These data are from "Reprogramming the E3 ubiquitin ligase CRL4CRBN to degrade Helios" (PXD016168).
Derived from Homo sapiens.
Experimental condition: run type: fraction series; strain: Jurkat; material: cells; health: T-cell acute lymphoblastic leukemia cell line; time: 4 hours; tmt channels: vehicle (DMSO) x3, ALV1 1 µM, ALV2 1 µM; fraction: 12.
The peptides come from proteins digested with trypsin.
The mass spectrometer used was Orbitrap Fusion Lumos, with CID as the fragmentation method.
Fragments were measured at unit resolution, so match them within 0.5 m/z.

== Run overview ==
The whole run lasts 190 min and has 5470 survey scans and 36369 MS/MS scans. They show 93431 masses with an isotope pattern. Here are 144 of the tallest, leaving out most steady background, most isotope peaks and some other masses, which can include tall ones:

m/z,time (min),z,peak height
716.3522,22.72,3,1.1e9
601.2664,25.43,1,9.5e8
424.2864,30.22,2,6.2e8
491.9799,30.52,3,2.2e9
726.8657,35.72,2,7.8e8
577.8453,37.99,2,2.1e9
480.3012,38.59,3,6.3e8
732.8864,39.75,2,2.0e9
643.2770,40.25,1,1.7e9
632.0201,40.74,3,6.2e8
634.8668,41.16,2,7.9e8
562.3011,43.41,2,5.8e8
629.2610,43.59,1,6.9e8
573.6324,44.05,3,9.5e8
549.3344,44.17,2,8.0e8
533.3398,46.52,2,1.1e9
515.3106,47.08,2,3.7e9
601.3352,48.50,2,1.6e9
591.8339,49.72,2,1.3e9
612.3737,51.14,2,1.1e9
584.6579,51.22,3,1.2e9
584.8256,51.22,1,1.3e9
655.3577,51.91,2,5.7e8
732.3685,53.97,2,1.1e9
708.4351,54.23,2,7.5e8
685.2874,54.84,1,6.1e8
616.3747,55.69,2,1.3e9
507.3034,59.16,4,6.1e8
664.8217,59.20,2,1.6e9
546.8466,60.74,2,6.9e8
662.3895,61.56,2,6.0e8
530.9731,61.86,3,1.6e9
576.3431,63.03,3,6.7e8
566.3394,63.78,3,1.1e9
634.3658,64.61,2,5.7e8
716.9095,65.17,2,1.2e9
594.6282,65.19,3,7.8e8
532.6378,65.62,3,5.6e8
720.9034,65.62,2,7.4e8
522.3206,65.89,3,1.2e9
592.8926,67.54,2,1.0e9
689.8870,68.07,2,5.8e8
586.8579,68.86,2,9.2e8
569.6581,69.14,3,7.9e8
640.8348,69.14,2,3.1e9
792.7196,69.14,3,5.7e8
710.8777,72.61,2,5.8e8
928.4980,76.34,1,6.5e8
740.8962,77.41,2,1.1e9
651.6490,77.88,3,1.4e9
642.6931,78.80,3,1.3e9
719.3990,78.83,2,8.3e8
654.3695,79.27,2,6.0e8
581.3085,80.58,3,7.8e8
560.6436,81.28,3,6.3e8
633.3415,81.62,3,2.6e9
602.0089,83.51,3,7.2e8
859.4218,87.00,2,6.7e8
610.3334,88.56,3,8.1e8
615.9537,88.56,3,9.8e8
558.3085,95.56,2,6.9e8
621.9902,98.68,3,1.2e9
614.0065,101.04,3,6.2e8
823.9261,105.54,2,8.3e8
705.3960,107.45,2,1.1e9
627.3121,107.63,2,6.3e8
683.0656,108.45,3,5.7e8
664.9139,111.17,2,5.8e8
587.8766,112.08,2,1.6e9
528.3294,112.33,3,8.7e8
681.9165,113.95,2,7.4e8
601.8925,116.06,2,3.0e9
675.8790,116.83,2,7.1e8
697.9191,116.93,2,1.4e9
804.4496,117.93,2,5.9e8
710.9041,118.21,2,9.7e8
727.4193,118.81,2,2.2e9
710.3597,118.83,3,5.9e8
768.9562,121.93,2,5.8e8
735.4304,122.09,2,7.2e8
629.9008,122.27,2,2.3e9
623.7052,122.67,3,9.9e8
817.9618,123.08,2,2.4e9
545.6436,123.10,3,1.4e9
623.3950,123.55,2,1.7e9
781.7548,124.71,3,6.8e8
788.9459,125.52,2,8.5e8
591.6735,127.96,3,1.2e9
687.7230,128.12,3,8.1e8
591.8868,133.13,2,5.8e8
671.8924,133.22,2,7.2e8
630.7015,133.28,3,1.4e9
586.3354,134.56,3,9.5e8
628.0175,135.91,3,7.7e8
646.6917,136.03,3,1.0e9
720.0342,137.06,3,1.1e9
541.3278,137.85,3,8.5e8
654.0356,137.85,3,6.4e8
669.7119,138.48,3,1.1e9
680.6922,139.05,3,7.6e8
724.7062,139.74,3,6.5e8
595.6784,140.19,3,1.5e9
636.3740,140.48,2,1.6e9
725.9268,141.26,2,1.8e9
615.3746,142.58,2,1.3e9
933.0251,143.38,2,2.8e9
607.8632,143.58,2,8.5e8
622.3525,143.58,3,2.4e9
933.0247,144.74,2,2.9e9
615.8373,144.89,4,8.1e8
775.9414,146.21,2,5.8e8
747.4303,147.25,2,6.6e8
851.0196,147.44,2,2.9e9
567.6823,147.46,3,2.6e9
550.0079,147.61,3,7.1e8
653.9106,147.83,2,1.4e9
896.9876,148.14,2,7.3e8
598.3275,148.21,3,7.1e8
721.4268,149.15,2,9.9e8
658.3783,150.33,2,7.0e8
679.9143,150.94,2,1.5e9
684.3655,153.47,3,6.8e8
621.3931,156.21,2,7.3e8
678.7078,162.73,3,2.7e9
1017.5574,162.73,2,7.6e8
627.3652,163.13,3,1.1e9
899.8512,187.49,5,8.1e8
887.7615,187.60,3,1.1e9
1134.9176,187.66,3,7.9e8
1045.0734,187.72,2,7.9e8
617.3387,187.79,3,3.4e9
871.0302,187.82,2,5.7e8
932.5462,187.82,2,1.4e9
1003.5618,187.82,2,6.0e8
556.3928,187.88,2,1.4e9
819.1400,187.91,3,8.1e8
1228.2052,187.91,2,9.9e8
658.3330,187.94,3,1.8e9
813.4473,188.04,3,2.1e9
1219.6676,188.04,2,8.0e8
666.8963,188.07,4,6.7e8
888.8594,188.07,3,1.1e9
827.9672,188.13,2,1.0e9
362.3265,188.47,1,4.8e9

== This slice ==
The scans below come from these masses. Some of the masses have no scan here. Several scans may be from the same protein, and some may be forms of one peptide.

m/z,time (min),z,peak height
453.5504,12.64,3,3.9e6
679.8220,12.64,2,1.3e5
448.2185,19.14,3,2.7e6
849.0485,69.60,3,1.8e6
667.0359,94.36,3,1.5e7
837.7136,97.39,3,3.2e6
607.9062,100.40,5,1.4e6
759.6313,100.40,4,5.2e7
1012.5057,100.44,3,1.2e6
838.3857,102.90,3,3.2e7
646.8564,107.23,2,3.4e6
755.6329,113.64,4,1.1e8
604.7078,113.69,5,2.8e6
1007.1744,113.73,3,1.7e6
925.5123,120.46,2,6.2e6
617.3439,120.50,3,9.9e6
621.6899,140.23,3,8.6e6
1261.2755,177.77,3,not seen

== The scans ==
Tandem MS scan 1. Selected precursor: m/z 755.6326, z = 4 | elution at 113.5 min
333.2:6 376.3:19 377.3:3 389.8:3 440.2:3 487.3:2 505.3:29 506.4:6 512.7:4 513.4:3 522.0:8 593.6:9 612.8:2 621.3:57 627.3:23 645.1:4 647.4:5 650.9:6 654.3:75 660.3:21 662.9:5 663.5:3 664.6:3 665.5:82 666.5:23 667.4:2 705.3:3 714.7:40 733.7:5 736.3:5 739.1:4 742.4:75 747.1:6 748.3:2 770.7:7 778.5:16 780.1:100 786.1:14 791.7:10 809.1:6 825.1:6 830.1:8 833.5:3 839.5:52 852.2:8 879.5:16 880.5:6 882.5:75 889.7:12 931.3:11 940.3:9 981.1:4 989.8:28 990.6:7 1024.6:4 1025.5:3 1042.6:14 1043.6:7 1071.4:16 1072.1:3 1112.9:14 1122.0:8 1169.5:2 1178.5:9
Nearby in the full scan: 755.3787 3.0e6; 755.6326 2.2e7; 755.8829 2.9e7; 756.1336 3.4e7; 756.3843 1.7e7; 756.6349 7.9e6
ID: (tmt)-MYSHPLHNDPNLETVYTLC(cam)EK(tmt)
Conf.: 0.99
Source protein: Exosome RNA helicase MTR4 (MTREX, P42285)
Assignments: {"y(1)": 376.3, "y(2)": 505.3, "y(3)": 665.5, "y(4)": 778.5, "y(4)²⁺": 389.8, "y(5)": 879.5, "y(6)": 1042.6, "y(6)²⁺": 522.0, "b(9)²⁺": 662.9, "b(12)²⁺": 825.1, "b(13)²⁺": 889.7, "b(13)³⁺": 593.6, "b(14)²⁺": 940.3, "b(14)³⁺": 627.3, "b(15)²⁺": 989.8, "b(15)³⁺": 660.3, "b(16)²⁺": 1071.4, "b(16)³⁺": 714.7, "b(18)²⁺": 1178.5, "b(18)³⁺": 786.1, "b(20)³⁺": 882.5, "y(2)-H2O": 487.3, "y(3)-H2O": 647.4, "y(6)-H2O": 1024.6, "b(19)³⁺ or y(12)-H2O²⁺": 839.5, "y(1) iso1": 377.3, "y(3) iso1": 666.5, "y(6) iso1": 1043.6}

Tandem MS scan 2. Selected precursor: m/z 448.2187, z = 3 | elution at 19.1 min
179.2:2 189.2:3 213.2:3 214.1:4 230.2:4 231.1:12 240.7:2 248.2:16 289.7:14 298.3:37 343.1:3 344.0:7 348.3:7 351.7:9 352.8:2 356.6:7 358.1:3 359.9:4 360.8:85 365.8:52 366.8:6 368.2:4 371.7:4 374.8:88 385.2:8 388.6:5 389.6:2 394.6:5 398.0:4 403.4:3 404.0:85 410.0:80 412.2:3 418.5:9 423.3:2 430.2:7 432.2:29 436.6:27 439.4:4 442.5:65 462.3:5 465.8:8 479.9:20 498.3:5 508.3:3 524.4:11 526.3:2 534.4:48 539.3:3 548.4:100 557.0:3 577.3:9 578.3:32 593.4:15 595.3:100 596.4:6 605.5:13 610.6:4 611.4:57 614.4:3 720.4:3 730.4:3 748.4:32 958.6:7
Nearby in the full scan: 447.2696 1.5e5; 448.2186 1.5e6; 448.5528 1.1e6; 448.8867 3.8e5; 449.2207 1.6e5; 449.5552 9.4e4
ID: (tmt)-MYSHPLHND
Conf.: 0.99
Source protein: Exosome RNA helicase MTR4 (MTREX, P42285)
Assignments: {"y(2)": 248.2, "y(3)": 385.2, "y(4)": 498.3, "y(5)": 595.3, "y(5)²⁺": 298.3, "y(7)²⁺": 410.0, "b(2)": 524.4, "b(3)": 611.4, "b(4)": 748.4, "b(4)²⁺": 374.8, "b(5)²⁺": 423.3, "b(6)": 958.6, "b(6)²⁺": 479.9, "b(7)²⁺": 548.4, "b(8)²⁺": 605.5, "b(8)³⁺": 404.0, "y(2)-H2O": 230.2, "y(2)-NH3": 231.1, "y(3)-NH3": 368.2, "y(5)-H2O": 577.3, "b(3)-H2O": 593.4, "b(4)-H2O": 730.4, "b(4)-H2O²⁺ or b(7)³⁺": 365.8, "prec-H2O³⁺": 442.5}

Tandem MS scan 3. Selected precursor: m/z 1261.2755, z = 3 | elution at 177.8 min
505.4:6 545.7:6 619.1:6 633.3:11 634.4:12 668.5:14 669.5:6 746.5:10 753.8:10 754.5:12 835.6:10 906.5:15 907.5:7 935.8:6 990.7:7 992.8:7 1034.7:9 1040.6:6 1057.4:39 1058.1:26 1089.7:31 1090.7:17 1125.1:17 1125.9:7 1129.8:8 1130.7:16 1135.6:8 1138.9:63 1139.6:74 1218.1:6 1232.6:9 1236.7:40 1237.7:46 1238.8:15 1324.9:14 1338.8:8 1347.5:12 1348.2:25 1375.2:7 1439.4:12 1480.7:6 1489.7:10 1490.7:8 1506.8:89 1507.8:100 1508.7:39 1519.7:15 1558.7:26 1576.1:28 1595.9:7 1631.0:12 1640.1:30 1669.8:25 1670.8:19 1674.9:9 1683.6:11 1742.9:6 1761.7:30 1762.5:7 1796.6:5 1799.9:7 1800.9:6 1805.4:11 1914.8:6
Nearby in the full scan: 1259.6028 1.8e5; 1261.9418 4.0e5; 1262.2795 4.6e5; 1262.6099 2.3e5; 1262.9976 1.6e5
ID: (tmt)-HLTSPPGAVFPFNFQNEYPC(cam)NTQC(cam)IQSGVSR
Conf.: 0.99
Source protein: Uncharacterized protein C8orf88 (C8orf88, P0DMB2)
Assignments: {"y(5)": 505.4, "y(6)": 633.3, "y(7)": 746.5, "y(8)": 906.5, "y(9)": 1034.7, "y(10)": 1135.6, "y(13)": 1506.8, "y(13)²⁺": 753.8, "y(14)": 1669.8, "y(14)²⁺": 835.6, "y(22)²⁺": 1347.5, "b(4)": 668.5, "b(8)": 990.7, "b(9)": 1089.7, "b(10)": 1236.7, "b(10)²⁺": 619.1, "b(15)²⁺": 935.8, "b(16)²⁺": 992.8, "b(17)²⁺": 1057.4, "b(18)²⁺": 1138.9, "y(11)-NH3": 1232.6, "y(13)-NH3": 1489.7, "b(18)-H2O²⁺": 1129.8, "b(4) iso1": 669.5, "y(8) iso1": 907.5, "b(9) iso1": 1090.7, "y(13)-NH3 iso1": 1490.7, "y(13) iso1": 1507.8, "y(14) iso1": 1670.8}

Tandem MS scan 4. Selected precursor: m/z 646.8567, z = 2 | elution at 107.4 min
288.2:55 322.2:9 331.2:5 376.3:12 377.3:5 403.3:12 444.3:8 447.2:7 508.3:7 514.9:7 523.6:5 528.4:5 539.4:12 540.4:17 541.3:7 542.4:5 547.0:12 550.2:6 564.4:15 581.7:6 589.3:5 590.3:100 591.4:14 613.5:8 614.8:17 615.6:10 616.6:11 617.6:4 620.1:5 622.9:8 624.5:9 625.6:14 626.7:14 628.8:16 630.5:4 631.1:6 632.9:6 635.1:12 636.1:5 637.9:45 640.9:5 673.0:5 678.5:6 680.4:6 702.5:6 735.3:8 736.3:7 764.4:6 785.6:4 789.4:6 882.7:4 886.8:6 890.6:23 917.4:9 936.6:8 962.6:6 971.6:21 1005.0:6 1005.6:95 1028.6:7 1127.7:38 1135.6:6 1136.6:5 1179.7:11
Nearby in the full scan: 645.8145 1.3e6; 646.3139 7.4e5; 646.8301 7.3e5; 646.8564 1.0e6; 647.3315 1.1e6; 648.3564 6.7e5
ID: (tmt)-TLFSPDDLR
Conf.: 0.98
Source protein: NACHT, LRR and PYD domains-containing protein 1 (NLRP1, Q9C000)
Assignments: {"y(2)": 288.2, "y(3)": 403.3, "y(6)": 702.5, "y(8)": 962.6, "b(1)": 331.2, "b(2)": 444.3, "b(3)": 591.4, "b(4)": 678.5, "b(6)": 890.6, "b(7)": 1005.6, "prec-H2O²⁺": 637.9}

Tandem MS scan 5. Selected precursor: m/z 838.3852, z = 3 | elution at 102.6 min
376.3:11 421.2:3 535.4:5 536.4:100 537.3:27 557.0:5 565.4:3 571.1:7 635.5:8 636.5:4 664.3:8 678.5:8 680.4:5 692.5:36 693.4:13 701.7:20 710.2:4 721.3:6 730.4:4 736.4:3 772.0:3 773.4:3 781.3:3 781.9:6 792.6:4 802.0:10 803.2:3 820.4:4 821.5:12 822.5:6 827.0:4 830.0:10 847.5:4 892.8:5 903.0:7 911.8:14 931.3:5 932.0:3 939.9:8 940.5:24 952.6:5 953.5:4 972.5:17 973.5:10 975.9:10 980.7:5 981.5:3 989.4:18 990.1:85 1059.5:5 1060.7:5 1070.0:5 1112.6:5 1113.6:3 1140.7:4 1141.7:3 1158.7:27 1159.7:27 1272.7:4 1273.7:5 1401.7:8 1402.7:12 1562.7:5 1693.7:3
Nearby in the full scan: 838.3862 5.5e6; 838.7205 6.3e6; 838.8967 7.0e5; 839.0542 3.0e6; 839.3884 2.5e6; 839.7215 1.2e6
ID: (tmt)-TYADYESVNEC(cam)MEGVC(cam)K(tmt)
Conf.: 0.99
Source protein: Enhancer of rudimentary homolog (ERH, P84090)
Assignments: {"y(1)": 376.3, "y(2)": 536.4, "y(3)": 635.5, "y(4)": 692.5, "y(5)": 821.5, "y(6)": 952.6, "y(7)": 1112.6, "y(7)²⁺": 557.0, "y(9)²⁺": 678.5, "b(3)": 565.4, "b(4)": 680.4, "b(6)": 972.5, "b(7)": 1059.5, "b(8)": 1158.7, "b(9)": 1272.7, "b(10)": 1401.7, "b(10)²⁺": 701.7, "b(13)²⁺": 911.8, "b(14)²⁺": 939.9, "b(15)²⁺": 989.4, "y(12)-H2O²⁺": 827.0, "b(8)-H2O": 1140.7, "y(2) iso1": 537.3, "y(3) iso1": 636.5, "y(4) iso1": 693.4, "y(5) iso1": 822.5, "b(6) iso1": 973.5, "y(7) iso1": 1113.6, "b(8)-H2O iso1": 1141.7}

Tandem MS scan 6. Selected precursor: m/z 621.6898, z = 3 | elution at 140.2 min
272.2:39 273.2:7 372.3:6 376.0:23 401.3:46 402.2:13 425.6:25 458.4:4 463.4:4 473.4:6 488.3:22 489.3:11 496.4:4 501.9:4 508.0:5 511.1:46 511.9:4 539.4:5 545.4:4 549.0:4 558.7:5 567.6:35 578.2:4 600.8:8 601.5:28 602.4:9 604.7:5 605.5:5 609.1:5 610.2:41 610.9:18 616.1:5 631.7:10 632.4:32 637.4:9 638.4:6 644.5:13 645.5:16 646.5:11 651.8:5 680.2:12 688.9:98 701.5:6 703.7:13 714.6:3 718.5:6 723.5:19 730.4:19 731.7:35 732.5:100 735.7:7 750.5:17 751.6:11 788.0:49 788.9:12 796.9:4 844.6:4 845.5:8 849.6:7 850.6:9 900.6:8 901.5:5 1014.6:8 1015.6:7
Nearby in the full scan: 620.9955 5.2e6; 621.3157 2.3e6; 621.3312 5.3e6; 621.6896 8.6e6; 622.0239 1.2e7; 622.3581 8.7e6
ID: (tmt)-AAPPALVNGLELSEPR
Conf.: 0.99
Source protein: Deformed epidermal autoregulatory factor 1 homolog (DEAF1, O75398)
Assignments: {"y(2)": 272.2, "y(3)": 401.3, "y(4)": 488.3, "y(5)": 601.5, "y(6)": 730.4, "y(8)": 900.6, "y(9)": 1014.6, "y(9)²⁺": 508.0, "b(2)": 372.3, "b(5)": 637.4, "b(6)": 750.5, "b(6)²⁺": 376.0, "b(7)": 849.6, "b(7)²⁺": 425.6, "b(9)²⁺": 511.1, "b(10)²⁺": 567.6, "b(12)²⁺": 688.9, "b(13)²⁺": 731.7, "b(8)-H2O²⁺": 473.4, "b(9)-H2O²⁺": 501.9, "y(3) iso1": 402.2, "y(5) iso1": 602.4, "y(8) iso1": 901.5}

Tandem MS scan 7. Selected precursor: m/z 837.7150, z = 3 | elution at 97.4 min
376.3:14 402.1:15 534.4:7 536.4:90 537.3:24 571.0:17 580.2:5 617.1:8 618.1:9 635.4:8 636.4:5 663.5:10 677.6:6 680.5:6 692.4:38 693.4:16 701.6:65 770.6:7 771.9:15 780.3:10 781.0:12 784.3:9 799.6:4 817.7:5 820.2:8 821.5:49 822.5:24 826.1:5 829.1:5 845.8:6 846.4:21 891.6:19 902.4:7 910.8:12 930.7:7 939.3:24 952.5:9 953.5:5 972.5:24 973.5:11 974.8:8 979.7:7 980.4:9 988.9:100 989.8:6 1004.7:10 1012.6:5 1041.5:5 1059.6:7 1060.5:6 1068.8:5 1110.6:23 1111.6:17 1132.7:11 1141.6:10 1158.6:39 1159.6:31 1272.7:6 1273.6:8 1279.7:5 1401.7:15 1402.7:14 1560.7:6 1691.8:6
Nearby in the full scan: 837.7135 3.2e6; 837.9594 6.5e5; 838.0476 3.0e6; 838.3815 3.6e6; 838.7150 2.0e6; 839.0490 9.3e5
Against scan 5, the neutral mass is about 2.01 Da lighter. The peaks in common include that scan's b(8), b(9), b(10), b(10)²⁺, y(1), y(2), y(3) and y(4).
ID: (tmt)-TYADYESVNEC(cam)M(ox)E(-h2o)GVC(cam)K(tmt)
Conf.: 0.65
Next best: (tmt)-TYADYESVNE(-h2o)C(cam)M(ox)EGVC(cam)K(tmt) 0.20
Positional isomers that this scan does not fully resolve.
Source protein: Enhancer of rudimentary homolog (ERH, P84090)
Assignments, assuming the first: {"y(1)": 376.3, "y(2)": 536.4, "y(3)": 635.4, "y(4)": 692.4, "y(7)": 1110.6, "y(9)²⁺": 677.6, "y(11)²⁺": 770.6, "b(4)": 680.5, "b(6)": 972.5, "b(8)": 1158.6, "b(9)": 1272.7, "b(10)": 1401.7, "b(10)²⁺": 701.6, "b(13)²⁺": 910.8, "b(14)²⁺": 939.3, "y(12)-H2O²⁺": 826.1, "b(7)-H2O": 1041.5, "b(8)-H2O²⁺": 571.0, "b(12)-NH3": 1691.8, "b(12)-H2O²⁺": 845.8, "b(15)-H2O²⁺": 979.7, "y(4) iso1": 693.4, "b(6) iso1": 973.5, "y(7) iso1": 1111.6, "b(8) iso1": 1159.6, "b(10) iso1": 1402.7}

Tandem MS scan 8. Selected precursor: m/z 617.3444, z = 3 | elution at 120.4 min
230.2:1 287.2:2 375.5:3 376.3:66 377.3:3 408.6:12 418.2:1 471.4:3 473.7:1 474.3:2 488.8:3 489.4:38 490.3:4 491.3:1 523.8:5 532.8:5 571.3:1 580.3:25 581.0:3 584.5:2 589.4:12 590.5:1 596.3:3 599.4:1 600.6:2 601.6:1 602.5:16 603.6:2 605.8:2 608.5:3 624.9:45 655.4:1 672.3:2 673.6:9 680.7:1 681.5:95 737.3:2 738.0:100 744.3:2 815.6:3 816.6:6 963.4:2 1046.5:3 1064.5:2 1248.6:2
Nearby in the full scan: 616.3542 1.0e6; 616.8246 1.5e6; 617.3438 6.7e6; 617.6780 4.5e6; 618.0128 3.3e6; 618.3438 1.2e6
ID: (tmt)-ESSGDEETLALLK(tmt)
Conf.: 0.99
Source protein: Isoform 5 of Probable E3 ubiquitin-protein ligase HECTD4 (HECTD4, Q9Y4D8-5)
Assignments: {"y(1)": 376.3, "y(2)": 489.4, "y(3)": 602.5, "y(4)": 673.6, "b(7)": 963.4, "b(8)": 1064.5, "b(8)²⁺": 532.8, "b(9)²⁺": 589.4, "b(10)": 1248.6, "b(10)²⁺": 624.9, "b(11)²⁺": 681.5, "b(12)²⁺": 738.0, "y(2)-H2O": 471.4, "b(6)-H2O²⁺": 408.6, "b(8)-H2O": 1046.5, "b(8)-H2O²⁺": 523.8, "b(9)-H2O²⁺": 580.3, "y(1) iso1": 377.3, "y(2) iso1": 490.3, "y(3) iso1": 603.6}

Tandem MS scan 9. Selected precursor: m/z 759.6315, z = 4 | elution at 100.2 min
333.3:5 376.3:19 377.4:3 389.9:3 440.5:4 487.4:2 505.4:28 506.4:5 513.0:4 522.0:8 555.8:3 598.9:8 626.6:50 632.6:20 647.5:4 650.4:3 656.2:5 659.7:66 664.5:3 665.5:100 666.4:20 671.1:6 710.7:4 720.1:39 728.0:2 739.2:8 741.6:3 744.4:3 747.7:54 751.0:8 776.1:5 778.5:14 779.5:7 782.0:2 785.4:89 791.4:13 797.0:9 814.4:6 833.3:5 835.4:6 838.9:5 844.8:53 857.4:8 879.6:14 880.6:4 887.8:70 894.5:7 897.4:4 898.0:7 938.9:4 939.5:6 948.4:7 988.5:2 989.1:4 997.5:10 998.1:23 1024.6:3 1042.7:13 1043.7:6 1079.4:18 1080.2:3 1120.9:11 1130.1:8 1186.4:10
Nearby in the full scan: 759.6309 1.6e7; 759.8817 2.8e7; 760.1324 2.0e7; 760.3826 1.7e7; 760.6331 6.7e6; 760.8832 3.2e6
Compared with scan 1, the neutral mass is about 16.00 Da heavier. Recurring here: scan 1's y(1), y(2), y(3), y(4), y(4)²⁺, y(5) and y(6). Moved by the same mass, divided by the ion's charge: scan 1's b(14)³⁺ to 632.6, b(15)²⁺ to 997.5, b(18)²⁺ to 1186.4.
ID: (tmt)-M(ox)YSHPLHNDPNLETVYTLC(cam)EK(tmt)
Conf.: 0.98
Source protein: Exosome RNA helicase MTR4 (MTREX, P42285)
Assignments: {"y(1)": 376.3, "y(2)": 505.4, "y(3)": 665.5, "y(3)²⁺": 333.3, "y(4)": 778.5, "y(4)²⁺": 389.9, "y(5)": 879.6, "y(6)": 1042.7, "b(14)³⁺": 632.6, "b(15)²⁺": 997.5, "b(18)²⁺": 1186.4, "b(19)³⁺": 844.8, "y(2)-H2O": 487.4, "y(3)-H2O": 647.5, "y(6)-H2O": 1024.6, "b(17)-H2O²⁺": 1120.9, "b(16)²⁺ or y(16)-H2O²⁺": 1079.4, "y(2) iso1": 506.4, "y(3) iso1": 666.4, "y(4) iso1": 779.5, "y(5) iso1": 880.6, "y(6) iso1": 1043.7}

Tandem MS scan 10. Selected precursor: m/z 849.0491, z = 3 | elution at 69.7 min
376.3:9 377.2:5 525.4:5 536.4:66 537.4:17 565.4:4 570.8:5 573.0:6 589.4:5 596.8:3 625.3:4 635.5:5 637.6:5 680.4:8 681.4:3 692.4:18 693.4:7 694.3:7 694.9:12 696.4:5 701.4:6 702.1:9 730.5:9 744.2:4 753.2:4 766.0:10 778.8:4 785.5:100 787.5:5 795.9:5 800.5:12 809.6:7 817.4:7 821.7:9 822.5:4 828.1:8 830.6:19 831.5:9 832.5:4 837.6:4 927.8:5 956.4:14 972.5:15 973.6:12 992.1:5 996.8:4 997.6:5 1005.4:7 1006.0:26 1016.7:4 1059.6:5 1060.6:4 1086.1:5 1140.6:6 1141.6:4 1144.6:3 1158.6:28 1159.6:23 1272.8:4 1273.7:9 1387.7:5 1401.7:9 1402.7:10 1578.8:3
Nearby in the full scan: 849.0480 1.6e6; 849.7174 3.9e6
Relative to scan 5, the neutral mass is about 31.99 Da heavier. Shared peaks include scan 5's b(9), b(10), b(10)²⁺, y(1), y(2), y(3), y(4) and y(5). Moved by the same mass, divided by the ion's charge: scan 5's b(14)²⁺ to 956.4, b(15)²⁺ to 1005.4, y(7) to 1144.6.
ID: (tmt)-TYADYESVNEC(cam)M(diox)EGVC(cam)K(tmt)
Conf.: 0.90
Source protein: Enhancer of rudimentary homolog (ERH, P84090)
Assignments: {"y(1)": 376.3, "y(2)": 536.4, "y(3)": 635.5, "y(4)": 692.4, "y(5)": 821.7, "y(7)": 1144.6, "y(8)": 1273.7, "y(9)": 1387.7, "y(10)²⁺": 744.2, "y(11)²⁺": 787.5, "b(3)": 565.4, "b(4)": 680.4, "b(6)": 972.5, "b(7)": 1059.6, "b(8)": 1158.6, "b(9)": 1272.8, "b(10)": 1401.7, "b(10)²⁺": 701.4, "b(14)²⁺": 956.4, "b(15)²⁺": 1005.4, "b(8)-H2O": 1140.6, "b(4) iso1": 681.4, "y(4) iso1": 693.4, "y(5) iso1": 822.5, "b(7) iso1": 1060.6, "b(8)-H2O iso1": 1141.6, "b(8) iso1": 1159.6}

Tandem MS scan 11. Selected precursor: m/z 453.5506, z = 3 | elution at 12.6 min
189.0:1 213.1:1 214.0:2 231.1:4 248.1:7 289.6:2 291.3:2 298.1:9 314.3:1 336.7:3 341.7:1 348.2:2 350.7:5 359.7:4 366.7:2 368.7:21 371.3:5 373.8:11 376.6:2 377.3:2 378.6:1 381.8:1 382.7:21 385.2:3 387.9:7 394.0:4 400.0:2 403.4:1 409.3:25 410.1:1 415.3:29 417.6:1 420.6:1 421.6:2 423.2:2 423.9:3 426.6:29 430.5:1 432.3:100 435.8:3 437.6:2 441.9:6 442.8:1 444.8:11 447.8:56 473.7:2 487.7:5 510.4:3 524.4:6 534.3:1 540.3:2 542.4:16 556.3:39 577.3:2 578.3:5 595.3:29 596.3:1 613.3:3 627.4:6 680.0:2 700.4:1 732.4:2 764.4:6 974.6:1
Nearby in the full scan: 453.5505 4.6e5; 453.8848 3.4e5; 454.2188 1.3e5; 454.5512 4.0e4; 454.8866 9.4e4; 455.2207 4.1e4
Relative to scan 2, the neutral mass is about 16.00 Da heavier. Recurring here: scan 2's y(2), y(3), y(5) and y(5)²⁺. Shifted by that mass, divided by the ion's charge: scan 2's b(2) to 540.3, b(3) to 627.4, b(4) to 764.4, b(4)²⁺ to 382.7, b(7)²⁺ to 556.3.
ID: (tmt)-M(ox)YSHPLHND
Conf.: 0.99
Source protein: Exosome RNA helicase MTR4 (MTREX, P42285)
Assignments: {"y(2)": 248.1, "y(3)": 385.2, "y(5)": 595.3, "y(5)²⁺": 298.1, "y(6)²⁺": 366.7, "b(2)": 540.3, "b(3)": 627.4, "b(4)": 764.4, "b(4)²⁺": 382.7, "b(7)²⁺": 556.3, "b(8)²⁺": 613.3, "b(8)³⁺": 409.3, "y(2)-NH3": 231.1, "y(5)-H2O": 577.3, "y(5)-NH3": 578.3, "b(4)-H2O²⁺": 373.8, "prec-H2O³⁺": 447.8, "y(5) iso1": 596.3}

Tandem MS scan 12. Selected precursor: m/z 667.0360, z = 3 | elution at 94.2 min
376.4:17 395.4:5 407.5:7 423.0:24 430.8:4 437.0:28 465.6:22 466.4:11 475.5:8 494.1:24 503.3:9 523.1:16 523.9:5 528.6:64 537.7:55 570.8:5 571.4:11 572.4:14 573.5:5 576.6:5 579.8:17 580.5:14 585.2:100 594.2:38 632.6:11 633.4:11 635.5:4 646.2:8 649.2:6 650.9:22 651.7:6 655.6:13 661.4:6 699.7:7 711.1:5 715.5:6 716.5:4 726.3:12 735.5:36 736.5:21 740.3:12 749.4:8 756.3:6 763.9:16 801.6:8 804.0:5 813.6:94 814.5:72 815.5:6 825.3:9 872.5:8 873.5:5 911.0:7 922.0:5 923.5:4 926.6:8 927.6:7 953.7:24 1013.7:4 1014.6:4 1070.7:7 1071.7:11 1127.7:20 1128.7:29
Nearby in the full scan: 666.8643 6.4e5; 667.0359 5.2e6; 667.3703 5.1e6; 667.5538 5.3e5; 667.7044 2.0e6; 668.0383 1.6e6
ID: (tmt)-LTQYHGGSLPNVSQLR
Conf.: 0.99
Source protein: CREB-regulated transcription coactivator 3 (CRTC3, Q6UUV7)
Assignments: {"y(4)": 503.3, "y(7)": 813.6, "y(8)": 926.6, "y(9)": 1013.7, "y(10)": 1070.7, "y(11)": 1127.7, "b(3)": 572.4, "b(4)": 735.5, "b(5)": 872.5, "b(5)²⁺": 437.0, "b(6)²⁺": 465.6, "b(7)²⁺": 494.1, "b(8)²⁺": 537.7, "b(9)²⁺": 594.2, "b(8)-H2O²⁺": 528.6, "b(3) iso1": 573.5, "b(4) iso1": 736.5, "b(5) iso1": 873.5}

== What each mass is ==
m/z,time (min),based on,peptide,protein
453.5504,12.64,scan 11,(tmt)-M(ox)YSHPLHND,MTREX
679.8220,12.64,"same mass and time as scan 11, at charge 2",(tmt)-M(ox)YSHPLHND,MTREX
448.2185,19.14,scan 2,(tmt)-MYSHPLHND,MTREX
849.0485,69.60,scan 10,(tmt)-TYADYESVNEC(cam)M(diox)EGVC(cam)K(tmt),ERH
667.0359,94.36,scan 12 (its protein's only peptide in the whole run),(tmt)-LTQYHGGSLPNVSQLR,CRTC3 (rests on one peptide)
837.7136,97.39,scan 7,(tmt)-TYADYESVNEC(cam)M(ox)E(-h2o)GVC(cam)K(tmt) (site uncertain),ERH
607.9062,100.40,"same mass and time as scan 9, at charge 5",(tmt)-M(ox)YSHPLHNDPNLETVYTLC(cam)EK(tmt),MTREX
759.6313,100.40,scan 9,(tmt)-M(ox)YSHPLHNDPNLETVYTLC(cam)EK(tmt),MTREX
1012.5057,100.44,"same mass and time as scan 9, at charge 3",(tmt)-M(ox)YSHPLHNDPNLETVYTLC(cam)EK(tmt),MTREX
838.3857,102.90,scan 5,(tmt)-TYADYESVNEC(cam)MEGVC(cam)K(tmt),ERH
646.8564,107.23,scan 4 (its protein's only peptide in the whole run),(tmt)-TLFSPDDLR,NLRP1 (rests on one peptide)
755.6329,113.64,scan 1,(tmt)-MYSHPLHNDPNLETVYTLC(cam)EK(tmt),MTREX
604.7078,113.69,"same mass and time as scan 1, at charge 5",(tmt)-MYSHPLHNDPNLETVYTLC(cam)EK(tmt),MTREX
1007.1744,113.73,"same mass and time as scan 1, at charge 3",(tmt)-MYSHPLHNDPNLETVYTLC(cam)EK(tmt),MTREX
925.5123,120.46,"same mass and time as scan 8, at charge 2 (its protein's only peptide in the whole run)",(tmt)-ESSGDEETLALLK(tmt),HECTD4 (rests on one peptide)
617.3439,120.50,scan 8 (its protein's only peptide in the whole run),(tmt)-ESSGDEETLALLK(tmt),HECTD4 (rests on one peptide)
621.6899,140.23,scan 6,(tmt)-AAPPALVNGLELSEPR,DEAF1
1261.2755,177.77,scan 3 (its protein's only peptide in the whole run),(tmt)-HLTSPPGAVFPFNFQNEYPC(cam)NTQC(cam)IQSGVSR,C8orf88 (rests on one peptide)

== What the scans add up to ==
- Scans 1, 2, 9 and 11: 2 peptides of Exosome RNA helicase MTR4 (MTREX, P42285). These scans cover residues 804-824 of its 1042 residues.